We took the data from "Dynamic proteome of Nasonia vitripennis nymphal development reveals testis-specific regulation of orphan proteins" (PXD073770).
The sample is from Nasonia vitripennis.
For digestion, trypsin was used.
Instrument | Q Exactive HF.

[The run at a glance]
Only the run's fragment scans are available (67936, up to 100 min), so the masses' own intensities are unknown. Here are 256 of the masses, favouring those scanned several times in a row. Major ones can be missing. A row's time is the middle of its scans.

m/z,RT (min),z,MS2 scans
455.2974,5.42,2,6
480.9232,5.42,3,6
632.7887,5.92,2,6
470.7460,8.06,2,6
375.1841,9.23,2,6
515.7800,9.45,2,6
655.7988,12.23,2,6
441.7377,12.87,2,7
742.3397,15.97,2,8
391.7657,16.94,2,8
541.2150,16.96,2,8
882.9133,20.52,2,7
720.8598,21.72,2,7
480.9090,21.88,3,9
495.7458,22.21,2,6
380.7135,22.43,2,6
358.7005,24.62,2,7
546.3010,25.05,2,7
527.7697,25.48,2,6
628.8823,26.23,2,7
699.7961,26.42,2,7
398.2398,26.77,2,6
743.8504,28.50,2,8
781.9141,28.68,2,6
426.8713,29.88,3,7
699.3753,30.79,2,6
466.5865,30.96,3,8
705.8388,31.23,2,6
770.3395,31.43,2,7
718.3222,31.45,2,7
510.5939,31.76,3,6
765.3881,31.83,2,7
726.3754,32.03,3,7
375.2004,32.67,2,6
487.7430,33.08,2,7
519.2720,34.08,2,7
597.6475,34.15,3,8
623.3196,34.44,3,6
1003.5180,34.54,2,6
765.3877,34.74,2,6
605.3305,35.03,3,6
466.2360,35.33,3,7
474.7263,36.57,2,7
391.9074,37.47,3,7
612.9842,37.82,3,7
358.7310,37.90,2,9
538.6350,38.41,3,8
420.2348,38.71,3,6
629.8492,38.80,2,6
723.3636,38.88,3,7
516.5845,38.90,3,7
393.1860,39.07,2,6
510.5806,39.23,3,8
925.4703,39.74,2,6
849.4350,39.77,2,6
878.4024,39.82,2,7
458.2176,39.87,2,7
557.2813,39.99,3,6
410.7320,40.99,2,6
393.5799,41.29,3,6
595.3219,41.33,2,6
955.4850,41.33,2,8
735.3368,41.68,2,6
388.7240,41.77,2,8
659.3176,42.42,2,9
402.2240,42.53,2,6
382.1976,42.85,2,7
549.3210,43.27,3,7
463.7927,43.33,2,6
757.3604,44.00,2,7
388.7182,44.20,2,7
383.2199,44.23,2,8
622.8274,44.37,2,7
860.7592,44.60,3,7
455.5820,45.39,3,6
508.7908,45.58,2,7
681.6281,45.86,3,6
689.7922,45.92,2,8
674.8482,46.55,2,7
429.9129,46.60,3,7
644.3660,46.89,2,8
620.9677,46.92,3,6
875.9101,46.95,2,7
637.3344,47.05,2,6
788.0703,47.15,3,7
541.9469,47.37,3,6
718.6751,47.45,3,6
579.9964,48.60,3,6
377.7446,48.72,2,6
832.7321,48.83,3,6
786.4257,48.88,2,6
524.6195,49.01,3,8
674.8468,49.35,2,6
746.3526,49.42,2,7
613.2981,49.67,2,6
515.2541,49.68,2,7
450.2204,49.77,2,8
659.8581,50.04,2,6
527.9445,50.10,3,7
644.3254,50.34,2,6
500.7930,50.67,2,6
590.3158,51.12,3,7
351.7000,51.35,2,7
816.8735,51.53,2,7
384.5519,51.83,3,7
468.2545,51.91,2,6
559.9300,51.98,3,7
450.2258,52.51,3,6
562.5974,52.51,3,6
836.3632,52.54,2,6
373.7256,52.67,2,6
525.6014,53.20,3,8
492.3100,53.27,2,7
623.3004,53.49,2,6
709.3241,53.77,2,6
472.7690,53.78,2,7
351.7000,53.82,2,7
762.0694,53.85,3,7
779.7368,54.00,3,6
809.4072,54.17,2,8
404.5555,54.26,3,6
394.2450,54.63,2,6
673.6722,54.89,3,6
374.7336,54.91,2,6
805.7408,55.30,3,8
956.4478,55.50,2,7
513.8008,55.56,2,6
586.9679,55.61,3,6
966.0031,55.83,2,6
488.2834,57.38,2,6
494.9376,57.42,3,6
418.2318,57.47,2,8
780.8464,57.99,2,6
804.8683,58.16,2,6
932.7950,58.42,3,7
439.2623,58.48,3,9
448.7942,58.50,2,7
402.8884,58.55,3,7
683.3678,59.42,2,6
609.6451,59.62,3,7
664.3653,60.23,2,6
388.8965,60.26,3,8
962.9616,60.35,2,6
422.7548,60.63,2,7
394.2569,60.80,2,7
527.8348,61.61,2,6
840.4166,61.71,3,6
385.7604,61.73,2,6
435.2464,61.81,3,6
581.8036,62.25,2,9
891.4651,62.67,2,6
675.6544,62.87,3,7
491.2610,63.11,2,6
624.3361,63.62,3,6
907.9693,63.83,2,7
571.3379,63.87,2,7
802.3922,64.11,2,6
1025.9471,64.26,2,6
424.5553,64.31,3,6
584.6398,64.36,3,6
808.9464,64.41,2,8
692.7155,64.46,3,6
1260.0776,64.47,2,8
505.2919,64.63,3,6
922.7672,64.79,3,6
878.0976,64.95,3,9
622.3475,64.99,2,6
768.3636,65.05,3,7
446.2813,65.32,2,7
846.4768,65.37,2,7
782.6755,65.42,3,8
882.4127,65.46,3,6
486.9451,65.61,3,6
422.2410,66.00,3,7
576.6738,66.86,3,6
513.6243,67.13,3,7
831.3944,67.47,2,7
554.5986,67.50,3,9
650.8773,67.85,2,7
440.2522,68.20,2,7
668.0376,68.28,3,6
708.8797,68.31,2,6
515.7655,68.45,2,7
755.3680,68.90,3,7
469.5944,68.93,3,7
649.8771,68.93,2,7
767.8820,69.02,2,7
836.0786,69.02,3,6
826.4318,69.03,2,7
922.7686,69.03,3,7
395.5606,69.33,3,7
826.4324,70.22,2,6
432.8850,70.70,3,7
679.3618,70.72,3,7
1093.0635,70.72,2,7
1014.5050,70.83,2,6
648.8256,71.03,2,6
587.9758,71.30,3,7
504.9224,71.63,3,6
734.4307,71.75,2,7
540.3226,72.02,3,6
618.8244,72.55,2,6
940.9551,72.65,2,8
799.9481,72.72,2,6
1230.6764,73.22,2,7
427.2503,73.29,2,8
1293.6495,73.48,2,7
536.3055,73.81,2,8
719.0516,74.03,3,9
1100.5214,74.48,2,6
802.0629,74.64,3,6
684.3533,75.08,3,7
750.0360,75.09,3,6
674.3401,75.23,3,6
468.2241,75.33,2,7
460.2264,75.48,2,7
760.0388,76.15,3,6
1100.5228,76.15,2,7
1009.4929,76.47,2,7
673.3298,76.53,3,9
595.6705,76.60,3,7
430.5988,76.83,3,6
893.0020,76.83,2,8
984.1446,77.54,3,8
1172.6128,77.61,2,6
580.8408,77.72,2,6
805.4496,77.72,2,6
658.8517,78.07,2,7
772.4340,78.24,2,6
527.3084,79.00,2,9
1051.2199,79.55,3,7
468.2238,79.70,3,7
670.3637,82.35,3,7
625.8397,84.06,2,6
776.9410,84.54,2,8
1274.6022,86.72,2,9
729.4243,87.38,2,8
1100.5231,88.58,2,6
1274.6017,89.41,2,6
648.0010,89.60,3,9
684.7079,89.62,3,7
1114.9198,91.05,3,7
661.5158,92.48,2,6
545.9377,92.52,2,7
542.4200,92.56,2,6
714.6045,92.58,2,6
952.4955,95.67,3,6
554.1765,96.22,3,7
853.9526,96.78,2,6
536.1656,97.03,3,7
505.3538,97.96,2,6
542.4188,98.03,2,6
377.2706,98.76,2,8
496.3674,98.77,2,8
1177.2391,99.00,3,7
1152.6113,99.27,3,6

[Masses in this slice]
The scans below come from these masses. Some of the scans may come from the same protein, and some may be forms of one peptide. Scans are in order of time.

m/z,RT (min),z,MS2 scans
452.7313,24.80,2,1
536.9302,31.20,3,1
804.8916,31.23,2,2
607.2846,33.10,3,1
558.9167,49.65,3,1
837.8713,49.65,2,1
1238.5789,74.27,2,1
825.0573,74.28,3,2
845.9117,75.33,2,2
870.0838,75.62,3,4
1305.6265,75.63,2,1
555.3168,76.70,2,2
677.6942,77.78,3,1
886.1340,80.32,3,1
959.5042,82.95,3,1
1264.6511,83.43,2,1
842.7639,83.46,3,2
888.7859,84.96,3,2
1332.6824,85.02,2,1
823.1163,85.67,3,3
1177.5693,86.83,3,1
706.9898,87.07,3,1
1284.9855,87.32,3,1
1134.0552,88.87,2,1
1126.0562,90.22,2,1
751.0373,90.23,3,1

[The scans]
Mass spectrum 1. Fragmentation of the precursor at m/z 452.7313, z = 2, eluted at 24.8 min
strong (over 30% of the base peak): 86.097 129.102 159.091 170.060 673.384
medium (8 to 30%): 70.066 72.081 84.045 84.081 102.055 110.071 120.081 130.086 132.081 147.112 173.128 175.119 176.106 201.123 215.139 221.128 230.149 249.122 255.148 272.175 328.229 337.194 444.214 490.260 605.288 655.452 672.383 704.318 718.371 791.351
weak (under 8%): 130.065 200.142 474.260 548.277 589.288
Likeliest peptide: WLDSQQK
How sure: fairly confident
Protein: Thioredoxin domain-containing protein (100118209, A0A7M7H2L4)
Fragment matches: immonium Q-NH3 = 84.045, immonium K-NH3 = 84.081, immonium L/I = 86.097, y1-H2O = 129.102, y1-NH3 = 130.086, y1 = 147.112, immonium W = 159.091, a2 = 272.175, p-NH3²⁺ = 444.214, y4 = 490.260, y5 = 605.288, y6 = 718.371

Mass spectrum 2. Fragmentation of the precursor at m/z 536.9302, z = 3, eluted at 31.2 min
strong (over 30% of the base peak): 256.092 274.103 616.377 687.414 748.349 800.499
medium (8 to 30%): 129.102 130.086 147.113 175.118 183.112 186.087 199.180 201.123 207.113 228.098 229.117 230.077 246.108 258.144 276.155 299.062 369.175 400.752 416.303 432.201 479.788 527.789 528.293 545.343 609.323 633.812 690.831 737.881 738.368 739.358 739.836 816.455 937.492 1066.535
Likeliest peptide: IDNAEEAKEYGIEK
How sure: confident
Protein: Thioredoxin domain-containing protein (100118209, A0A7M7H2L4)
Fragment matches: y1-H2O = 129.102, y1-NH3 = 130.086, y1 = 147.113, a2 = 201.123, b2 = 229.117, y2-H2O = 258.144, y2 = 276.155, y5 = 609.323, y11²⁺ = 633.812, y12²⁺ = 690.831, y6 = 738.368, y13-NH3²⁺ = 739.836, y13²⁺ = 748.349, y8 = 937.492, y9 = 1066.535
Likely co-fragmented peptide: DGTLAAELRK, 2+, precursor 537.30. Ions: b3 = 274.103, y4 = 545.343, y5 = 616.377, y6 = 687.414, y7 = 800.499

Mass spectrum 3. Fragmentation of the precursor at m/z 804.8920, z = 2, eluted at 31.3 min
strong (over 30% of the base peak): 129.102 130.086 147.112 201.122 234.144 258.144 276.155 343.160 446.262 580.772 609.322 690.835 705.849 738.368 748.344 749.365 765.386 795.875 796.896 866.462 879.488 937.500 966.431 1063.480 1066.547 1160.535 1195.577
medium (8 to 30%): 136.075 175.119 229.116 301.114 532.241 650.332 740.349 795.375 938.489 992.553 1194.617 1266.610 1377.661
Same neutral mass as scan 2, in a different charge state and at about the same time. Shared peaks include scan 2's y1, y2, y5, y6, y8, y9, y12²⁺ and y13²⁺.
Likeliest peptide: IDNAEEAKEYGIEK
How sure: confident
Protein: Thioredoxin domain-containing protein (100118209, A0A7M7H2L4)
Fragment matches: y1-H2O = 129.102, y1-NH3 = 130.086, immonium Y = 136.075, y1 = 147.112, a2 = 201.122, b2 = 229.116, y2-H2O = 258.144, y2 = 276.155, int(DNA) = 301.114, b3 = 343.160, y4 = 446.262, y5 = 609.322, y12²⁺ = 690.835, y6 = 738.368, y13²⁺ = 748.344, p-H2O²⁺ = 795.875, y7 = 866.462, y8 = 937.500, y9 = 1066.547, y10 = 1195.577, y11 = 1266.610

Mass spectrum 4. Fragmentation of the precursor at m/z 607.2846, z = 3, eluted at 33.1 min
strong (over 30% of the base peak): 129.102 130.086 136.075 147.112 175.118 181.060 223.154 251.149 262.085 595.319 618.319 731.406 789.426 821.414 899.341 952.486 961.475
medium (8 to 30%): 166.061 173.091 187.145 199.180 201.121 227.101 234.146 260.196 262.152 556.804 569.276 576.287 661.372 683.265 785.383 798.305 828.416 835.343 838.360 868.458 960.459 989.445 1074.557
Likeliest peptide: KHSEIPEVTDEM(+15.99)MEK at M+1
How sure: tentative
Alternatives: KHSEIPEVTDEMM(+15.99)EK at M+1, doubtful
Positional isomers that this scan does not fully resolve.
Protein: Thioredoxin domain-containing protein (100118209, A0A7M7H2L4)
Fragment matches, taking the likeliest candidate: y1-H2O = 129.102, y1-NH3 = 130.086, y1 = 147.112, b5 = 595.319, y5 = 683.265, y6 = 798.305, b7 = 821.414, y7-CH4SO = 835.343, y7 = 899.341

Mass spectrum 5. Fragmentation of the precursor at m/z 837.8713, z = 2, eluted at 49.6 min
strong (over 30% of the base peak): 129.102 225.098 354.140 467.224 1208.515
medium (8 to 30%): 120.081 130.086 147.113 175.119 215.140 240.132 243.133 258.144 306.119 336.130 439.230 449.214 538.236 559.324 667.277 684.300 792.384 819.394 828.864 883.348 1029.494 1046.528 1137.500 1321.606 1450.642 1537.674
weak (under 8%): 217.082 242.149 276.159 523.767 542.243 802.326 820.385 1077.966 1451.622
Likeliest peptide: HSEIPEVTDEMMEK
How sure: confident
Protein: Thioredoxin domain-containing protein (100118209, A0A7M7H2L4)
Fragment matches: y1-H2O = 129.102, y1-NH3 = 130.086, y1 = 147.113, int(EI-CO) = 215.140, int(SE) = 217.082, b2 = 225.098, int(EI) = 243.133, y2-H2O = 258.144, b3-H2O = 336.130, b3 = 354.140, a4 = 439.230, b4-H2O = 449.214, b4 = 467.224, y4 = 538.236, int(PEVTD) = 542.243, y5 = 667.277, b7 = 792.384, p-H2O²⁺ = 828.864, y7 = 883.348, b10 = 1137.500, y10 = 1208.515, y11 = 1321.606, y12 = 1450.642, y13 = 1537.674

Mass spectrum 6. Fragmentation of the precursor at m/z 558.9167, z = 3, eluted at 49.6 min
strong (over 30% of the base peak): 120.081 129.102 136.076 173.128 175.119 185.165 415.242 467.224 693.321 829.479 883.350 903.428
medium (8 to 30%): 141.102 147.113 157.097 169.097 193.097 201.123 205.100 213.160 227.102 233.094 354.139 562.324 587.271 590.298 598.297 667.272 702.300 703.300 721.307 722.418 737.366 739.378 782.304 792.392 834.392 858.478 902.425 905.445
Same neutral mass as scan 5, in a different charge state and at about the same time. Recurring here: that scan's b3, b4, b7, y1, y5 and y7.
Likeliest peptide: HSEIPEVTDEMMEK
How sure: confident
Protein: Thioredoxin domain-containing protein (100118209, A0A7M7H2L4)
Fragment matches: y1-H2O = 129.102, y1 = 147.113, b3 = 354.139, b4 = 467.224, y5 = 667.272, b6 = 693.321, y6 = 782.304, b7 = 792.392, y7 = 883.350

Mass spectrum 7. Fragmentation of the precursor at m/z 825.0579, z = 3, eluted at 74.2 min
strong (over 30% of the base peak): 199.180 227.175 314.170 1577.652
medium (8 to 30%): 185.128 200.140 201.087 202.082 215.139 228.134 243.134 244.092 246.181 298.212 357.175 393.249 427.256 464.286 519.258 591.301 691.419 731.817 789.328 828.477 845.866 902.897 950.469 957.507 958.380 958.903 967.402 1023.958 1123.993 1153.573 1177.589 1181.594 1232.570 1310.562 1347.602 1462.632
Likeliest peptide: ILAELENIDDDC(+57.02)DEHNIAFVK
How sure: confident
Protein: Thioredoxin domain-containing protein (100118209, A0A7M7H2L4)
Fragment matches: int(LA) = 185.128, a2 = 199.180, int(NI-CO) = 200.140, int(AE) = 201.087, int(EL-CO) = 215.139, b2 = 227.175, int(NI) = 228.134, int(EL) = 243.134, int(EN) = 244.092, y2 = 246.181, b3 = 298.212, int(LAE) = 314.170, int(LEN) = 357.175, y3 = 393.249, b4 = 427.256, y4 = 464.286, y6 = 691.419, y12²⁺ = 731.817, y13²⁺ = 789.328, y7 = 828.477, y14²⁺ = 845.866, y15²⁺ = 902.897, y8 = 957.507, y16-NH3²⁺ = 958.903, y16²⁺ = 967.402, y17²⁺ = 1023.958, y19²⁺ = 1123.993, y10 = 1232.570, y11 = 1347.602, y12 = 1462.632, y13 = 1577.652

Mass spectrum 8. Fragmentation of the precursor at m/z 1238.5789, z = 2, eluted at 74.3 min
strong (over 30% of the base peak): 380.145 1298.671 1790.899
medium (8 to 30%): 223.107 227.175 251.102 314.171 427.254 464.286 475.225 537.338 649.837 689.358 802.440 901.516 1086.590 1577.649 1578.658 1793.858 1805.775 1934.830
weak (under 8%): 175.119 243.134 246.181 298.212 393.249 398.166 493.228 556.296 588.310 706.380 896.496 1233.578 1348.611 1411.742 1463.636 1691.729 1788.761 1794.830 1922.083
Likeliest peptide: ILAELENIDDDC(+57.02)DEHN(+0.98)IAFVK at M+2
How sure: leaning
Alternatives: ILAELEN(+0.98)IDDDC(+57.02)DEHNIAFVK at M+2, doubtful
Protein: Thioredoxin domain-containing protein (100118209, A0A7M7H2L4)
Fragment matches, taking the likeliest candidate: b2 = 227.175, y2 = 246.181, b3 = 298.212, int(LAE) = 314.171, y3 = 393.249, b4 = 427.254, y4 = 464.286, b8 = 896.496, y10 = 1233.578, y11 = 1348.611, y12 = 1463.636, y13 = 1578.658, y14 = 1691.729, y15-NH3 = 1788.761, y15 = 1805.775, y16 = 1934.830

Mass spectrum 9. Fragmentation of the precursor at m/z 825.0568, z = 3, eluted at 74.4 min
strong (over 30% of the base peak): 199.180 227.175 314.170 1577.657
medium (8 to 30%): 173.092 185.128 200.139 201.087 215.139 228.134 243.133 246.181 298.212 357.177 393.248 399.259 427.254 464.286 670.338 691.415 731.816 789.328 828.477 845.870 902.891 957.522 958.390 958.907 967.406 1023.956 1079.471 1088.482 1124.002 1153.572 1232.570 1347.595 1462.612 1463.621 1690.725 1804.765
Same precursor as scan 7 and at about the same time. Recurring here: scan 7's y12²⁺, y13, y13²⁺, y14²⁺, y15²⁺, y16²⁺, y17²⁺ and y19²⁺.
Likeliest peptide: ILAELENIDDDC(+57.02)DEHNIAFVK
How sure: confident
Protein: Thioredoxin domain-containing protein (100118209, A0A7M7H2L4)
Fragment matches: int(AE-CO) = 173.092, int(LA) = 185.128, a2 = 199.180, int(NI-CO) = 200.139, int(AE) = 201.087, int(EL-CO) = 215.139, b2 = 227.175, int(NI) = 228.134, int(EL) = 243.133, y2 = 246.181, b3 = 298.212, int(LAE) = 314.170, int(LEN) = 357.177, y3 = 393.248, a4 = 399.259, b4 = 427.254, y4 = 464.286, y6 = 691.415, y12²⁺ = 731.816, y13²⁺ = 789.328, y7 = 828.477, y14²⁺ = 845.870, y15²⁺ = 902.891, y8 = 957.522, y16-NH3²⁺ = 958.907, y16²⁺ = 967.406, y17²⁺ = 1023.956, y18-H2O²⁺ = 1079.471, y18²⁺ = 1088.482, y19²⁺ = 1124.002, y10 = 1232.570, y11 = 1347.595, y12 = 1462.612, y12 M+1 = 1463.621, y13 = 1577.657, y14 = 1690.725, y15 = 1804.765

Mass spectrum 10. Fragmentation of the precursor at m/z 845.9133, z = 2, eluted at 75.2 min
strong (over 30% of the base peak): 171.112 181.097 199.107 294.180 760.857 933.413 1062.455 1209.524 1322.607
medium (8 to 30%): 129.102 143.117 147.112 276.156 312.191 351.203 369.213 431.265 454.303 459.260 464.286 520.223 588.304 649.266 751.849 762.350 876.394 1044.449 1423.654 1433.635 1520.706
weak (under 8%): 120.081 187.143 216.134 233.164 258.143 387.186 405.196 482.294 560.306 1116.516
Likeliest peptide: GIPTLFEGNLEDEEK
How sure: confident
Protein: Thioredoxin domain-containing protein (100118209, A0A7M7H2L4)
Fragment matches: immonium F = 120.081, y1-H2O = 129.102, a2 = 143.117, y1 = 147.112, b2 = 171.112, int(PT-H2O) = 181.097, int(PT) = 199.107, y2-H2O = 258.143, y2 = 276.156, int(IPT-H2O) = 294.180, int(IPT) = 312.191, b4-H2O = 351.203, b4 = 369.213, y3-H2O = 387.186, y3 = 405.196, a5 = 454.303, int(PTLF) = 459.260, b5-H2O = 464.286, b5 = 482.294, y4 = 520.223, int(PTLFE) = 588.304, y5 = 649.266, y13-H2O²⁺ = 751.849, y13²⁺ = 760.857, y6 = 762.350, y7 = 876.394, y8 = 933.413, y9-H2O = 1044.449, y9 = 1062.455, y10 = 1209.524, y11 = 1322.607, y12 = 1423.654, y13 = 1520.706

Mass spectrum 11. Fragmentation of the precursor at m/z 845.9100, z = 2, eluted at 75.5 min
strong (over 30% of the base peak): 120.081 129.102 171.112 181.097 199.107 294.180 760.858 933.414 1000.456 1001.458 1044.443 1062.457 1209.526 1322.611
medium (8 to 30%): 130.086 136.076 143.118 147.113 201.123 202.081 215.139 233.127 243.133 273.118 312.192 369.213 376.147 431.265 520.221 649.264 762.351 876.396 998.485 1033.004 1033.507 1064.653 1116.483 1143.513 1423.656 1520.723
The same precursor as scan 10 and at about the same time. The peaks in common include that scan's y7, y8, y9, y10, y11, y12, y13 and y13²⁺.
Likeliest peptide: GIPTLFEGNLEDEEK
How sure: confident
Protein: Thioredoxin domain-containing protein (100118209, A0A7M7H2L4)
Fragment matches: immonium F = 120.081, y1-H2O = 129.102, y1-NH3 = 130.086, a2 = 143.118, y1 = 147.113, b2 = 171.112, int(PT-H2O) = 181.097, int(PT) = 199.107, int(TL) = 215.139, int(LE) = 243.133, int(IPT-H2O) = 294.180, int(IPT) = 312.192, b4 = 369.213, y4 = 520.221, y5 = 649.264, y13²⁺ = 760.858, y6 = 762.351, y7 = 876.396, y8 = 933.414, y9-H2O = 1044.443, y9 = 1062.457, y10 = 1209.526, y11 = 1322.611, y12 = 1423.656, y13 = 1520.723

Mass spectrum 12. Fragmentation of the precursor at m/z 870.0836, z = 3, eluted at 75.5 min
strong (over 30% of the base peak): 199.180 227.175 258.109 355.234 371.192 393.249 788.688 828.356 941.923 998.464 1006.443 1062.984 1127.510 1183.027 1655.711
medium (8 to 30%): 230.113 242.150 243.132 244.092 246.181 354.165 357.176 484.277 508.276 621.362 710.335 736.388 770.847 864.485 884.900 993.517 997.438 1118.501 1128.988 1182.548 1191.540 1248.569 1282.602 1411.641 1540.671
Likeliest peptide: ILQELENIDEEC(+57.02)EEKDIDFVK
How sure: confident
Protein: Thioredoxin domain-containing protein (100118209, A0A7M7H2L4)
Fragment matches: a2 = 199.180, b2 = 227.175, int(QE-CO) = 230.113, int(LQ) = 242.150, int(EL) = 243.132, int(EN) = 244.092, y2 = 246.181, int(QE) = 258.109, b3 = 355.234, int(LEN) = 357.176, int(LQE) = 371.192, y3 = 393.249, b4 = 484.277, y4 = 508.276, y5 = 621.362, y6 = 736.388, y12²⁺ = 770.847, y13²⁺ = 828.356, y7 = 864.485, y14²⁺ = 884.900, y15²⁺ = 941.923, y8 = 993.517, y16-H2O²⁺ = 997.438, y16²⁺ = 1006.443, y17²⁺ = 1062.984, y18-H2O²⁺ = 1118.501, y18²⁺ = 1127.510, y19-NH3²⁺ = 1183.027, y19²⁺ = 1191.540, y10 = 1282.602, y11 = 1411.641, y12 = 1540.671, y13 = 1655.711

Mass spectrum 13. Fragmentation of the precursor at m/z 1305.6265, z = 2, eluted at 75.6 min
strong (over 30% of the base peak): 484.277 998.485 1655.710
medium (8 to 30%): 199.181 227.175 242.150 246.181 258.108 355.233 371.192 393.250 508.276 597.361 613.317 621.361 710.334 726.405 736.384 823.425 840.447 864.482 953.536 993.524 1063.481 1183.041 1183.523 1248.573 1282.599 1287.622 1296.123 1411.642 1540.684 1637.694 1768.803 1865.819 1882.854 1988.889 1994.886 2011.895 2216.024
Likeliest peptide: ILQELENIDEEC(+57.02)EEKDIDFVK at M+2
How sure: confident
Protein: Thioredoxin domain-containing protein (100118209, A0A7M7H2L4)
Fragment matches: a2 = 199.181, b2 = 227.175, int(LQ) = 242.150, y2 = 246.181, int(QE) = 258.108, b3 = 355.233, int(LQE) = 371.192, y3 = 393.250, b4 = 484.277, y4 = 508.276, b5 = 597.361, y5 = 621.361, b6 = 726.405, y6 = 736.384, b7-NH3 = 823.425, b7 = 840.447, y7 = 864.482, b8 = 953.536, y8 = 993.524, y10 = 1282.599, y11 = 1411.642, y12 = 1540.684, y13-H2O = 1637.694, y13 = 1655.710, y14 = 1768.803, y15-NH3 = 1865.819, y15 = 1882.854, y16 = 2011.895

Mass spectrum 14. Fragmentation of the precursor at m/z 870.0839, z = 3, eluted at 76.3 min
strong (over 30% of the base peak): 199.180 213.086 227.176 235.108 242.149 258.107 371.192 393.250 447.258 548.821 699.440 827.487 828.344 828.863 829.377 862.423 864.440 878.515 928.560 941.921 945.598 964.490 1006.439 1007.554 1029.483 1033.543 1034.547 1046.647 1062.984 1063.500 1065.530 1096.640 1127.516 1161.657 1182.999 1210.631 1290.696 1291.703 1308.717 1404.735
Same precursor as scan 12. The peaks in common include scan 12's b2, y3, y13²⁺, y15²⁺, y16²⁺, y17²⁺ and y18²⁺.
Likeliest peptide: ILQELENIDEEC(+57.02)EEKDIDFVK
How sure: fairly confident
Protein: Thioredoxin domain-containing protein (100118209, A0A7M7H2L4)
Fragment matches: a2 = 199.180, b2 = 227.176, int(LQE) = 371.192, y3 = 393.250, y13²⁺ = 828.344, y15²⁺ = 941.921, y16²⁺ = 1006.439, y17²⁺ = 1062.984, y18²⁺ = 1127.516

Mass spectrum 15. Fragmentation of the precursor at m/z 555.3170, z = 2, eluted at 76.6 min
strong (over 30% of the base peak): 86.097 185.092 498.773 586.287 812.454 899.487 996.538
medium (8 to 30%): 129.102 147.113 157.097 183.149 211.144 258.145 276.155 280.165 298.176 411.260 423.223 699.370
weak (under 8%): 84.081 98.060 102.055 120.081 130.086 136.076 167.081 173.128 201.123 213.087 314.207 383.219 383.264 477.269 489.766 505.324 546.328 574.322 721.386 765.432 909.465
Likeliest peptide: IPSLLYFEK
How sure: confident
Protein: Thioredoxin domain-containing protein (100118209, A0A7M7H2L4)
Fragment matches: immonium K-NH3 = 84.081, immonium L/I = 86.097, immonium E = 102.055, immonium F = 120.081, y1-H2O = 129.102, y1-NH3 = 130.086, immonium Y = 136.076, y1 = 147.113, int(PS-CO) = 157.097, int(PS-H2O) = 167.081, int(SL-CO) = 173.128, a2 = 183.149, int(PS) = 185.092, int(SL) = 201.123, b2 = 211.144, y2-H2O = 258.145, y2 = 276.155, b3-H2O = 280.165, b3 = 298.176, int(SLL) = 314.207, a4 = 383.264, b4 = 411.260, y3 = 423.223, int(SLLY) = 477.269, y8-H2O²⁺ = 489.766, y8²⁺ = 498.773, int(PSLLY) = 574.322, y4 = 586.287, y5 = 699.370, y6 = 812.454, y7 = 899.487, y8 = 996.538

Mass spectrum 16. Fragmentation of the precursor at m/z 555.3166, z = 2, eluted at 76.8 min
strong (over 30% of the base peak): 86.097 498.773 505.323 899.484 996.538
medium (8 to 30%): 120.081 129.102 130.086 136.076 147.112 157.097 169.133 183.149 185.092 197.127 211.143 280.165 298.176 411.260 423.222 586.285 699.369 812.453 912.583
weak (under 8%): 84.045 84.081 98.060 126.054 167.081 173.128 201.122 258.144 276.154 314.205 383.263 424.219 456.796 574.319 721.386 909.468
Same precursor as scan 15 and at about the same time. Shared peaks include scan 15's y2, y3, y4, y5, y6, y7, y8 and y8²⁺.
Likeliest peptide: IPSLLYFEK
How sure: confident
Protein: Thioredoxin domain-containing protein (100118209, A0A7M7H2L4)
Fragment matches: immonium E-H2O = 84.045, immonium K-NH3 = 84.081, immonium L/I = 86.097, immonium F = 120.081, y1-H2O = 129.102, y1-NH3 = 130.086, immonium Y = 136.076, y1 = 147.112, int(PS-CO) = 157.097, int(PS-H2O) = 167.081, int(SL-CO) = 173.128, a2 = 183.149, int(PS) = 185.092, int(SL) = 201.122, b2 = 211.143, y2-H2O = 258.144, y2 = 276.154, b3-H2O = 280.165, b3 = 298.176, int(SLL) = 314.205, a4 = 383.263, b4 = 411.260, y3 = 423.222, int(LYF) = 424.219, y8²⁺ = 498.773, int(PSLLY) = 574.319, y4 = 586.285, y5 = 699.369, int(PSLLYF) = 721.386, y6 = 812.453, y7 = 899.484, y8 = 996.538

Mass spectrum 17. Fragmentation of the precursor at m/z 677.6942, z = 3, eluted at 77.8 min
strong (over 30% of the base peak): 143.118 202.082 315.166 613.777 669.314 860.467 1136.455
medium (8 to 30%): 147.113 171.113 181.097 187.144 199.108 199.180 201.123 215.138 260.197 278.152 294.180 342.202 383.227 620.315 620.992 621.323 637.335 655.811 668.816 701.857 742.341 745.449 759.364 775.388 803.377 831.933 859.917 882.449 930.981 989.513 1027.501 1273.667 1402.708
Relative to scan 10, the neutral mass is about 340.25 Da heavier. Recurring here: scan 10's b2 and y1. Shifted by that mass: scan 10's y3 to 745.449 (y6 here), y4 to 860.467 (y7 here), y5 to 989.513 (y8 here), y8 to 1273.667 (y11 here), y9 to 1402.708 (y12 here).
Likeliest peptide: GIPTLFEGNLEDEEKVLK
How sure: confident
Protein: Thioredoxin domain-containing protein (100118209, A0A7M7H2L4)
Fragment matches: a2 = 143.118, y1 = 147.113, b2 = 171.113, y2 = 260.197, y16³⁺ = 620.992, y16³⁺ M+1 = 621.323, y11²⁺ = 637.335, y12²⁺ = 701.857, y6 = 745.449, y13²⁺ = 775.388, y14²⁺ = 831.933, y7 = 860.467, y15²⁺ = 882.449, y16²⁺ = 930.981, y8 = 989.513, y11 = 1273.667, y12 = 1402.708

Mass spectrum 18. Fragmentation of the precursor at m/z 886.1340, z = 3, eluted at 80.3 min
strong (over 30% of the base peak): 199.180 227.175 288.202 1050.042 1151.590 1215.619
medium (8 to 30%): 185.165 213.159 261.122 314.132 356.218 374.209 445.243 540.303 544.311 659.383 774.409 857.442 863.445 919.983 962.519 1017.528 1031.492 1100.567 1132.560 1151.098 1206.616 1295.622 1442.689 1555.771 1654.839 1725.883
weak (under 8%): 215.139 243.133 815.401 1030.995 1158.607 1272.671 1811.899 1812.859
Likeliest peptide: LIETTPYLAVLFYDKDDKQDIR
How sure: confident
Protein: Thioredoxin domain-containing protein (100118209, A0A7M7H2L4)
Fragment matches: int(VL-CO) = 185.165, a2 = 199.180, int(VL) = 213.159, int(IE-CO) = 215.139, b2 = 227.175, int(IE) = 243.133, int(PY) = 261.122, y2 = 288.202, b3 = 356.218, int(PYL) = 374.209, int(PYLA) = 445.243, b5-H2O = 540.303, int(PYLAV) = 544.311, y5 = 659.383, y6 = 774.409, y14²⁺ = 863.445, y15²⁺ = 919.983, y8 = 1017.528, y17²⁺ = 1050.042, y18²⁺ = 1100.567, y9 = 1132.560, y19²⁺ = 1151.098, y19²⁺ M+1 = 1151.590, y20-H2O²⁺ = 1206.616, y20²⁺ = 1215.619, y10 = 1295.622, y11 = 1442.689, y12 = 1555.771, y13 = 1654.839, y14 = 1725.883

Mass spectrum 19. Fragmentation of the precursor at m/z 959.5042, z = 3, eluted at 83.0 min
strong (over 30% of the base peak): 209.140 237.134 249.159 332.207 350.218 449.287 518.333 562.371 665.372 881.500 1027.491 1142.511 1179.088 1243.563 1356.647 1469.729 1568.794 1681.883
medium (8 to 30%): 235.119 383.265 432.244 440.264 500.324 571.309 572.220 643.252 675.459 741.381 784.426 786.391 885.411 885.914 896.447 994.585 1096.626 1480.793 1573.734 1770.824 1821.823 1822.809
Likeliest peptide: KIPHIYDGDLMNEDQLLGWLLHQK
How sure: tentative
Protein: Thioredoxin domain-containing protein (100118209, A0A7M7H2L4), if the peptide is right
Fragment matches: y7 = 881.500, b15²⁺ = 885.411, b15²⁺ M+1 = 885.914, y8 = 994.585

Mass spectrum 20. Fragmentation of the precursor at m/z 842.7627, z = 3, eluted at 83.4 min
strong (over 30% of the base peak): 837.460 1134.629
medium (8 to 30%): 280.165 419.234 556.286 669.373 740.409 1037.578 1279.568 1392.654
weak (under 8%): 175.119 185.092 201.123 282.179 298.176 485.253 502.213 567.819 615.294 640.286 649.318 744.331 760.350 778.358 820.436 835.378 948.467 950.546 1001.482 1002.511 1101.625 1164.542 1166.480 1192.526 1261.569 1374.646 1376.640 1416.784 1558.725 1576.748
Likeliest peptide: ISDEGIEKEYDLPSLPALAFYR
How sure: confident
Protein: Thioredoxin domain-containing protein (100118209, A0A7M7H2L4)
Fragment matches: y1 = 175.119, int(PS) = 185.092, b2 = 201.123, int(LPS-H2O) = 280.165, int(LPA) = 282.179, int(LPS) = 298.176, y7²⁺ = 419.234, y3 = 485.253, b5 = 502.213, y4 = 556.286, y10²⁺ = 567.819, b6 = 615.294, b11²⁺ = 640.286, y5 = 669.373, y6 = 740.409, y7-NH3 = 820.436, y7 = 837.460, y8 = 950.546, b9 = 1001.482, y9 = 1037.578, y10 = 1134.629, b10 = 1164.542, b11-H2O = 1261.569, b11 = 1279.568, b12-H2O = 1374.646, b12 = 1392.654, b14-H2O = 1558.725, b14 = 1576.748

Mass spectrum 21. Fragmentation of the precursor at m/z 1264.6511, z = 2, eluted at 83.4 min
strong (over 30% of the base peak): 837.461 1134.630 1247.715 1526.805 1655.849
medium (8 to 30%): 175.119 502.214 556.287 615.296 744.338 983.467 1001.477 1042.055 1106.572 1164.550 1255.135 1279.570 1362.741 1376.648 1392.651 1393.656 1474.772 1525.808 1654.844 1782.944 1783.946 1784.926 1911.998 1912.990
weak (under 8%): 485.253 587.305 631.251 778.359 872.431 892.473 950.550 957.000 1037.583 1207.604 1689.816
Likeliest peptide: ISDEGIEKEYDLPSLPALAFYR at M+2
How sure: confident
Protein: Thioredoxin domain-containing protein (100118209, A0A7M7H2L4)
Fragment matches: y1 = 175.119, y3 = 485.253, b5 = 502.214, y4 = 556.287, a6 = 587.305, b6 = 615.296, b7 = 744.338, y7 = 837.461, b8 = 872.431, y8 = 950.550, b9-H2O = 983.467, b9 = 1001.477, y9 = 1037.583, y10 = 1134.630, b10 = 1164.550, y11 = 1247.715, p-NH3²⁺ = 1255.135, b11 = 1279.570, y12 = 1362.741, b12 = 1392.651, b12 M+1 = 1393.656, y13 = 1525.808, y13 M+1 = 1526.805, y14 = 1654.844, y14 M+1 = 1655.849, b15 = 1689.816, y15 = 1782.944, y15 M+1 = 1783.946, y16 = 1911.998, y16 M+1 = 1912.990

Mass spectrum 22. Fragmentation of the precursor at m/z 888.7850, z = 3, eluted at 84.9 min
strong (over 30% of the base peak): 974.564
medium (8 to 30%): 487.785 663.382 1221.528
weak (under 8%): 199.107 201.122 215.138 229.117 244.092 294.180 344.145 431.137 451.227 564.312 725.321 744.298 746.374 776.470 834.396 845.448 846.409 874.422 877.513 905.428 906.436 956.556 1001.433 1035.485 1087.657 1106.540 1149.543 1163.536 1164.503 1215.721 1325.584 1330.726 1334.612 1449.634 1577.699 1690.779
Likeliest peptide: IDDAEEAKEYGIDQLPTLVLFER
How sure: confident
Protein: Thioredoxin domain-containing protein (100118209, A0A7M7H2L4)
Fragment matches: int(PT) = 199.107, a2 = 201.122, int(TL) = 215.138, b2 = 229.117, int(DQ) = 244.092, b3 = 344.145, int(DDAE) = 431.137, y3 = 451.227, y8²⁺ = 487.785, y4 = 564.312, y5 = 663.382, b13²⁺ = 725.321, b7 = 744.298, y6 = 776.470, y7 = 877.513, y8-H2O = 956.556, y8 = 974.564, b9 = 1001.433, y9 = 1087.657, b10 = 1164.503, y10 = 1215.721, b11 = 1221.528, y11 = 1330.726, b12 = 1334.612, b13 = 1449.634, b14 = 1577.699, b15 = 1690.779

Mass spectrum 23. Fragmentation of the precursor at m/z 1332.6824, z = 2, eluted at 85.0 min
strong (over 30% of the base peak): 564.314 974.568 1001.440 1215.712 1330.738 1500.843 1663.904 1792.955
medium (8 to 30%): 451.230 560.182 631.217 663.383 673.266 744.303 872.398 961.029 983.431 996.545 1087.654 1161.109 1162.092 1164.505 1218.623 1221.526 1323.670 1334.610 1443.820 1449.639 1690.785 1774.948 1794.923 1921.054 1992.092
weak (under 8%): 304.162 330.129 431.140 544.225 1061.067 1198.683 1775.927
Same neutral mass as scan 22, in a different charge state and at about the same time. Recurring here: that scan's b15, y3, y4, y5, y8, y9, y10 and y11.
Likeliest peptide: IDDAEEAKEYGIDQLPTLVLFER
How sure: fairly confident
Protein: Thioredoxin domain-containing protein (100118209, A0A7M7H2L4)
Fragment matches: y2 = 304.162, int(AEE) = 330.129, int(DDAE) = 431.140, y3 = 451.230, b5 = 544.225, y4 = 564.314, y5 = 663.383, b6 = 673.266, b7 = 744.303, b8 = 872.398, y16²⁺ = 961.029, y8 = 974.568, b9-H2O = 983.431, y17²⁺ = 996.545, b9 = 1001.440, y18²⁺ = 1061.067, y9 = 1087.654, y20²⁺ = 1161.109, b10 = 1164.505, y10-NH3 = 1198.683, y10 = 1215.712, y21²⁺ = 1218.623, b11 = 1221.526, p-H2O²⁺ = 1323.670, y11 = 1330.738, b12 = 1334.610, y12 = 1443.820, b13 = 1449.639, y13 = 1500.843, y14 = 1663.904, b15 = 1690.785, y15-H2O = 1774.948, y15-NH3 = 1775.927, y15 = 1792.955, y16 = 1921.054, y17 = 1992.092

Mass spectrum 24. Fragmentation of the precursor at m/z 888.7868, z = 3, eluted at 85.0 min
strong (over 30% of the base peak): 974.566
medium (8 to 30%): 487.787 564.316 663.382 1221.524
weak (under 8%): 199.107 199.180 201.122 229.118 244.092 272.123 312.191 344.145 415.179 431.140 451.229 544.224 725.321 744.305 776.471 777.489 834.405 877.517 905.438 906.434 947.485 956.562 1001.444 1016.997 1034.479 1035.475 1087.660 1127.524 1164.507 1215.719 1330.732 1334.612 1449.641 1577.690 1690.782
The same precursor as scan 22 and at about the same time. The peaks in common include scan 22's y5, y6, y7, y8, y8²⁺, y9, y10 and y11.
Likeliest peptide: IDDAEEAKEYGIDQLPTLVLFER
How sure: confident
Protein: Thioredoxin domain-containing protein (100118209, A0A7M7H2L4)
Fragment matches: int(PT) = 199.107, a2 = 201.122, b2 = 229.118, int(DQ) = 244.092, int(LPT) = 312.191, b3 = 344.145, b4 = 415.179, int(DDAE) = 431.140, y3 = 451.229, y8²⁺ = 487.787, b5 = 544.224, y4 = 564.316, y5 = 663.382, b13²⁺ = 725.321, b7 = 744.305, y6 = 776.471, y7 = 877.517, y8-H2O = 956.562, y8 = 974.566, b9 = 1001.444, y9 = 1087.660, b10 = 1164.507, y10 = 1215.719, b11 = 1221.524, y11 = 1330.732, b12 = 1334.612, b13 = 1449.641, b14 = 1577.690, b15 = 1690.782

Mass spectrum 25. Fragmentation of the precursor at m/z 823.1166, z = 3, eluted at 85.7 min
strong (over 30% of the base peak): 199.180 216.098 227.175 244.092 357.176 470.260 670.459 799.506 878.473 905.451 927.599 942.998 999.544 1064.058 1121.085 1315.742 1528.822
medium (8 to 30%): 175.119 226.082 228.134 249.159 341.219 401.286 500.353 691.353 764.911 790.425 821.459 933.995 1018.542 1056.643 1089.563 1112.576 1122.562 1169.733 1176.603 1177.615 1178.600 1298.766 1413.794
Likeliest peptide: ILNELENIDDELEKEGIVIIR
How sure: confident
Protein: Thioredoxin domain-containing protein (100118209, A0A7M7H2L4)
Fragment matches: y1 = 175.119, a2 = 199.180, int(NE-CO) = 216.098, int(NE-H2O) = 226.082, b2 = 227.175, int(LN) = 228.134, int(NE) = 244.092, b3 = 341.219, int(LNE) = 357.176, y3 = 401.286, b4 = 470.260, y4 = 500.353, y6 = 670.459, y13²⁺ = 764.911, y7 = 799.506, y14²⁺ = 821.459, y15²⁺ = 878.473, y8 = 927.599, y16-H2O²⁺ = 933.995, y16²⁺ = 942.998, y17²⁺ = 999.544, y9 = 1056.643, y18²⁺ = 1064.058, y19-NH3²⁺ = 1112.576, y19²⁺ = 1121.085, y10 = 1169.733, y20²⁺ = 1177.615, y11 = 1298.766, y12 = 1413.794, y13 = 1528.822
Likely co-fragmented peptide: IYPEEM(+15.99)IQTGLSAIDVMNSIAR, 3+, precursor 823.08. Ions: y6 = 691.353, y7 = 790.425, y8 = 905.451, y11 = 1176.603

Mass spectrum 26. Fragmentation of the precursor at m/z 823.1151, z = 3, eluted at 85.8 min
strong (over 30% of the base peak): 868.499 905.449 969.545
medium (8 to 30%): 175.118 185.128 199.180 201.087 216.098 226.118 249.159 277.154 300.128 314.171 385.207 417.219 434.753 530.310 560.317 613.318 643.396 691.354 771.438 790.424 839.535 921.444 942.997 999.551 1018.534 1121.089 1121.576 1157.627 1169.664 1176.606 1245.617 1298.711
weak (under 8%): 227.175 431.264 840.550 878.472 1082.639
The same precursor as scan 25 and at about the same time. The peaks in common include scan 25's b2, y1, y15²⁺, y16²⁺, y17²⁺ and y19²⁺.
Likeliest peptide: ILNELENIDDELEKEGIVIIR
How sure: fairly confident
Protein: Thioredoxin domain-containing protein (100118209, A0A7M7H2L4)
Fragment matches: y1 = 175.118, a2 = 199.180, b2 = 227.175, y15²⁺ = 878.472, y16²⁺ = 942.997, y17²⁺ = 999.551, y19²⁺ = 1121.089
Likely co-fragmented peptide: IYPEEM(+15.99)IQTGLSAIDVMNSIAR, 3+, precursor 823.08. Ions: b2 = 277.154, y5 = 560.317, y6 = 691.354, y7 = 790.424, y8 = 905.449, y9 = 1018.534, y11 = 1176.606

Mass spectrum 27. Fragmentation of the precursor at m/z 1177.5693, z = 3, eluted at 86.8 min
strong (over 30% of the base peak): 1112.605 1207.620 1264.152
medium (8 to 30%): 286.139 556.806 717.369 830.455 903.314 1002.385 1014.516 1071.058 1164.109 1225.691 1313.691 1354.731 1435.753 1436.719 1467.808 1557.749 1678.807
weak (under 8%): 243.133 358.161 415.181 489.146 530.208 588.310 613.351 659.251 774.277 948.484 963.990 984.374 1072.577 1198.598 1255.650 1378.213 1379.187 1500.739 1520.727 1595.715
Likeliest peptide: GDIEDEDEVLSWLTDENTLEIPGKIEEVNAR at M+2
How sure: confident
Protein: Thioredoxin domain-containing protein (100118209, A0A7M7H2L4)
Fragment matches: int(IE) = 243.133, b3 = 286.139, int(DIE) = 358.161, b4 = 415.181, int(EDED) = 489.146, b5 = 530.208, y10²⁺ = 556.806, y5 = 588.310, y11²⁺ = 613.351, b6 = 659.251, b7 = 774.277, b8 = 903.314, y17²⁺ = 963.990, b9-H2O = 984.374, b9 = 1002.385, y18²⁺ = 1014.516, y19²⁺ = 1071.058, y10 = 1112.605, y20²⁺ = 1164.109, y21-H2O²⁺ = 1198.598, y21²⁺ = 1207.620, y11 = 1225.691, y22-NH3²⁺ = 1255.650, y22²⁺ = 1264.152, y23²⁺ = 1313.691, y12 = 1354.731, y24²⁺ = 1378.213, y13 = 1467.808, y27²⁺ = 1557.749, y29²⁺ = 1678.807

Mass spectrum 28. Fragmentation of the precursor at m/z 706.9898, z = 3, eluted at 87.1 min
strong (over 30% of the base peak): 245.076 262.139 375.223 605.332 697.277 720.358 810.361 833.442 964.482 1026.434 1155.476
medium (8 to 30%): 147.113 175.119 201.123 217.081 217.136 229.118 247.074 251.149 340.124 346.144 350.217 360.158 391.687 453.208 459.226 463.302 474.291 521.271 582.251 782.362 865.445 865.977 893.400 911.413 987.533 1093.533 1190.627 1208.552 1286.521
Likeliest peptide: SDHIEDITDEMLDMVIDK
How sure: confident
Protein: Thioredoxin domain-containing protein (100118209, A0A7M7H2L4)
Fragment matches: y1 = 147.113, int(DI-CO) = 201.123, int(TD) = 217.081, int(DI) = 229.118, int(ED) = 245.076, int(DM) = 247.074, int(HI) = 251.149, y2 = 262.139, b3 = 340.124, int(DMV) = 346.144, int(MLD) = 360.158, y3 = 375.223, b4 = 453.208, int(LDMV) = 459.226, y4 = 474.291, b5 = 582.251, y5 = 605.332, b6 = 697.277, y6 = 720.358, a7 = 782.362, b7 = 810.361, y7 = 833.442, b8-H2O = 893.400, b8 = 911.413, y8 = 964.482, b9 = 1026.434, y9 = 1093.533, b10 = 1155.476, y10 = 1208.552, b11 = 1286.521

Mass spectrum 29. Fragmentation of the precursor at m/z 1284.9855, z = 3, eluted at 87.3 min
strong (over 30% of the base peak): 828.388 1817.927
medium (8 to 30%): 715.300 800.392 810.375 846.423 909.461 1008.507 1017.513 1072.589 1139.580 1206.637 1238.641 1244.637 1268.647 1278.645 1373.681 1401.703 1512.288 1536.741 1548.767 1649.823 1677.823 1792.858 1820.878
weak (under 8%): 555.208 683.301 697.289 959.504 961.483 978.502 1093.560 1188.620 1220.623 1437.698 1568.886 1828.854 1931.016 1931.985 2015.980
Likeliest peptide: EYGIDHLPTLVYFEDKIPALYEGDLLNEDEVLK at M+2
How sure: confident
Protein: Thioredoxin domain-containing protein (100118209, A0A7M7H2L4)
Fragment matches: int(YFED) = 555.208, b6-H2O = 697.289, b6 = 715.300, a7 = 800.392, b7-H2O = 810.375, b7 = 828.388, y7 = 846.423, y16²⁺ = 909.461, y8 = 959.504, b17-H2O²⁺ = 1008.507, b17²⁺ = 1017.513, y9 = 1072.589, b10 = 1139.580, b11-H2O = 1220.623, b11 = 1238.641, y11 = 1244.637, p-NH3³⁺ = 1278.645, y12 = 1373.681, b12 = 1401.703, b25-H2O²⁺ = 1437.698, y26²⁺ = 1512.288, y13 = 1536.741, b13 = 1548.767, y14 = 1649.823, b14 = 1677.823, b15 = 1792.858, y16 = 1817.927, y17 = 1931.016

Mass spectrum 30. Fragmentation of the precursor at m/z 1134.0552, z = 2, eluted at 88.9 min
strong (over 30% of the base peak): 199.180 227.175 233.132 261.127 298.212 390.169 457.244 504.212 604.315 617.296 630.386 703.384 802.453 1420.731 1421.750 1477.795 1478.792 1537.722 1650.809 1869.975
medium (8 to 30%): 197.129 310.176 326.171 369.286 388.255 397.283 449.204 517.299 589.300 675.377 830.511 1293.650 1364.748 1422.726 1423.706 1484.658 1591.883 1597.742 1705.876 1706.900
Likeliest peptide: M(+15.99)LENILDENDYVVVFFYK
How sure: confident
Protein: Thioredoxin domain-containing protein (100118209, A0A7M7H2L4)
Fragment matches: b2-CH4SO = 197.129, a2 = 233.132, b2 = 261.127, y2 = 310.176, b3-CH4SO = 326.171, b3 = 390.169, y3 = 457.244, b4 = 504.212, a5 = 589.300, y4 = 604.315, b5 = 617.296, y5 = 703.384, y6 = 802.453, y10 = 1293.650, y12 = 1537.722, y13 = 1650.809
Likely co-fragmented peptide: IIAVYDLGGGTFDISILEIQK, 2+, precursor 1133.12. Ions: b2 = 227.175, b3 = 298.212, y3 = 388.255, b4 = 397.283, y4 = 517.299, y5 = 630.386, y14 = 1477.795

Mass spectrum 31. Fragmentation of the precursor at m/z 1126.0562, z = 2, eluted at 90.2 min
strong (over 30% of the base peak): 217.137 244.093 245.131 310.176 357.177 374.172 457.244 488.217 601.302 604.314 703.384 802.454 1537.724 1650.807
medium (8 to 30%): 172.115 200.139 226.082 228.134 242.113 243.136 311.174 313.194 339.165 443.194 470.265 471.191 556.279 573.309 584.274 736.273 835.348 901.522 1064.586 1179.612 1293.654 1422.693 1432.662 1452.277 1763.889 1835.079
Relative to scan 30, the neutral mass is about 16.00 Da lighter. The peaks in common include that scan's y2, y3, y4, y5, y6, y10, y12 and y13. Moved by the same mass: that scan's b2 to 245.131, b3 to 374.172, b4 to 488.217, b5 to 601.302.
Likeliest peptide: MLENILDENDYVVVFFYK
How sure: confident
Protein: Thioredoxin domain-containing protein (100118209, A0A7M7H2L4)
Fragment matches: int(NI-CO) = 200.139, a2 = 217.137, int(EN-H2O) = 226.082, int(NI) = 228.134, int(LE) = 243.136, int(EN) = 244.093, b2 = 245.131, y2 = 310.176, int(LEN-H2O) = 339.165, int(LEN) = 357.177, b3 = 374.172, y3 = 457.244, int(LENI) = 470.265, b4-NH3 = 471.191, b4 = 488.217, a5 = 573.309, b5-NH3 = 584.274, b5 = 601.302, y4 = 604.314, y5 = 703.384, y6 = 802.454, y7 = 901.522, y8 = 1064.586, y9 = 1179.612, y10 = 1293.654, y11 = 1422.693, y12 = 1537.724, y13 = 1650.807, y14 = 1763.889

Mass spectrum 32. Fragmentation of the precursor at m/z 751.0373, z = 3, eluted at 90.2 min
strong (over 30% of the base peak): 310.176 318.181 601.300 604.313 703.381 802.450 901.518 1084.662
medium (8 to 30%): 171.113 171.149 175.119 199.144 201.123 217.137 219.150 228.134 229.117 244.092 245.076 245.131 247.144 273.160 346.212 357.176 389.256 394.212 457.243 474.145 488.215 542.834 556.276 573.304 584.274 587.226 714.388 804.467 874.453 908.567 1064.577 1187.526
The same neutral mass as scan 31, in a different charge state and at about the same time. The peaks in common include that scan's b5, y2, y3, y4, y5, y6, y7 and y8.
Likeliest peptide: MLENILDENDYVVVFFYK
How sure: confident
Protein: Thioredoxin domain-containing protein (100118209, A0A7M7H2L4)
Fragment matches: int(VV-CO) = 171.149, int(VV) = 199.144, int(LD-CO) = 201.123, a2 = 217.137, int(VF-CO) = 219.150, int(NI) = 228.134, int(LD) = 229.117, int(EN) = 244.092, int(DE) = 245.076, b2 = 245.131, int(VF) = 247.144, y2 = 310.176, int(VVF) = 346.212, int(LEN) = 357.176, int(VFF) = 394.212, y3 = 457.243, int(DEND) = 474.145, b4 = 488.215, a5 = 573.304, b5-NH3 = 584.274, b5 = 601.300, y4 = 604.313, y5 = 703.381, b6 = 714.388, y6 = 802.450, y7 = 901.518, y8 = 1064.577, b10 = 1187.526

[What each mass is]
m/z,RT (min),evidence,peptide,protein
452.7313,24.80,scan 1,WLDSQQK,Thioredoxin domain-containing protein (A0A7M7H2L4)
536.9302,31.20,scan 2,IDNAEEAKEYGIEK,Thioredoxin domain-containing protein (A0A7M7H2L4)
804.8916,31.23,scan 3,IDNAEEAKEYGIEK,Thioredoxin domain-containing protein (A0A7M7H2L4)
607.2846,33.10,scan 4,KHSEIPEVTDEM(+15.99)MEK at M+1 (site uncertain),Thioredoxin domain-containing protein (A0A7M7H2L4)
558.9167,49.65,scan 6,HSEIPEVTDEMMEK,Thioredoxin domain-containing protein (A0A7M7H2L4)
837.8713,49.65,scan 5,HSEIPEVTDEMMEK,Thioredoxin domain-containing protein (A0A7M7H2L4)
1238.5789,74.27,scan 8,ILAELENIDDDC(+57.02)DEHN(+0.98)IAFVK at M+2 (uncertain),Thioredoxin domain-containing protein (A0A7M7H2L4)
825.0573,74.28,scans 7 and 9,ILAELENIDDDC(+57.02)DEHNIAFVK,Thioredoxin domain-containing protein (A0A7M7H2L4)
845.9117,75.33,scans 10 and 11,GIPTLFEGNLEDEEK,Thioredoxin domain-containing protein (A0A7M7H2L4)
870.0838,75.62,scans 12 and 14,ILQELENIDEEC(+57.02)EEKDIDFVK,Thioredoxin domain-containing protein (A0A7M7H2L4)
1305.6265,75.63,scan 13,ILQELENIDEEC(+57.02)EEKDIDFVK at M+2,Thioredoxin domain-containing protein (A0A7M7H2L4)
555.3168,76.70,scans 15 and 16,IPSLLYFEK,Thioredoxin domain-containing protein (A0A7M7H2L4)
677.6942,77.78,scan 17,GIPTLFEGNLEDEEKVLK,Thioredoxin domain-containing protein (A0A7M7H2L4)
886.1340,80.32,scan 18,LIETTPYLAVLFYDKDDKQDIR,Thioredoxin domain-containing protein (A0A7M7H2L4)
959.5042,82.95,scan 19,KIPHIYDGDLMNEDQLLGWLLHQK (uncertain),"Thioredoxin domain-containing protein (A0A7M7H2L4), if the peptide is right"
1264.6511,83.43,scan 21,ISDEGIEKEYDLPSLPALAFYR at M+2,Thioredoxin domain-containing protein (A0A7M7H2L4)
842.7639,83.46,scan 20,ISDEGIEKEYDLPSLPALAFYR,Thioredoxin domain-containing protein (A0A7M7H2L4)
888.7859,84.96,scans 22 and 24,IDDAEEAKEYGIDQLPTLVLFER,Thioredoxin domain-containing protein (A0A7M7H2L4)
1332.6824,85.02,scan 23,IDDAEEAKEYGIDQLPTLVLFER,Thioredoxin domain-containing protein (A0A7M7H2L4)
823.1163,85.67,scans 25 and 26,ILNELENIDDELEKEGIVIIR,Thioredoxin domain-containing protein (A0A7M7H2L4)
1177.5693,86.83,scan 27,GDIEDEDEVLSWLTDENTLEIPGKIEEVNAR at M+2,Thioredoxin domain-containing protein (A0A7M7H2L4)
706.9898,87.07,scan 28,SDHIEDITDEMLDMVIDK,Thioredoxin domain-containing protein (A0A7M7H2L4)
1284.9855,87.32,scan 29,EYGIDHLPTLVYFEDKIPALYEGDLLNEDEVLK at M+2,Thioredoxin domain-containing protein (A0A7M7H2L4)
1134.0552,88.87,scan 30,M(+15.99)LENILDENDYVVVFFYK,Thioredoxin domain-containing protein (A0A7M7H2L4)
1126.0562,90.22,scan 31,MLENILDENDYVVVFFYK,Thioredoxin domain-containing protein (A0A7M7H2L4)
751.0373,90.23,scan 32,MLENILDENDYVVVFFYK,Thioredoxin domain-containing protein (A0A7M7H2L4)

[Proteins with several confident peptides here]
- Scans 1, 2, 3, 4, 5, 6, 7, 8, 9, 10, 11, 12, 13, 14, 15, 16, 17, 18, 20, 21, 22, 23, 24, 25, 26, 27, 28, 29, 30, 31 and 32: 17 peptides of Thioredoxin domain-containing protein (100118209, A0A7M7H2L4). These scans cover residues 467-532, 551-594, 619-676, 685-717, 814-862 and 871-913 of its 1770 residues. Scan 19 may belong here too.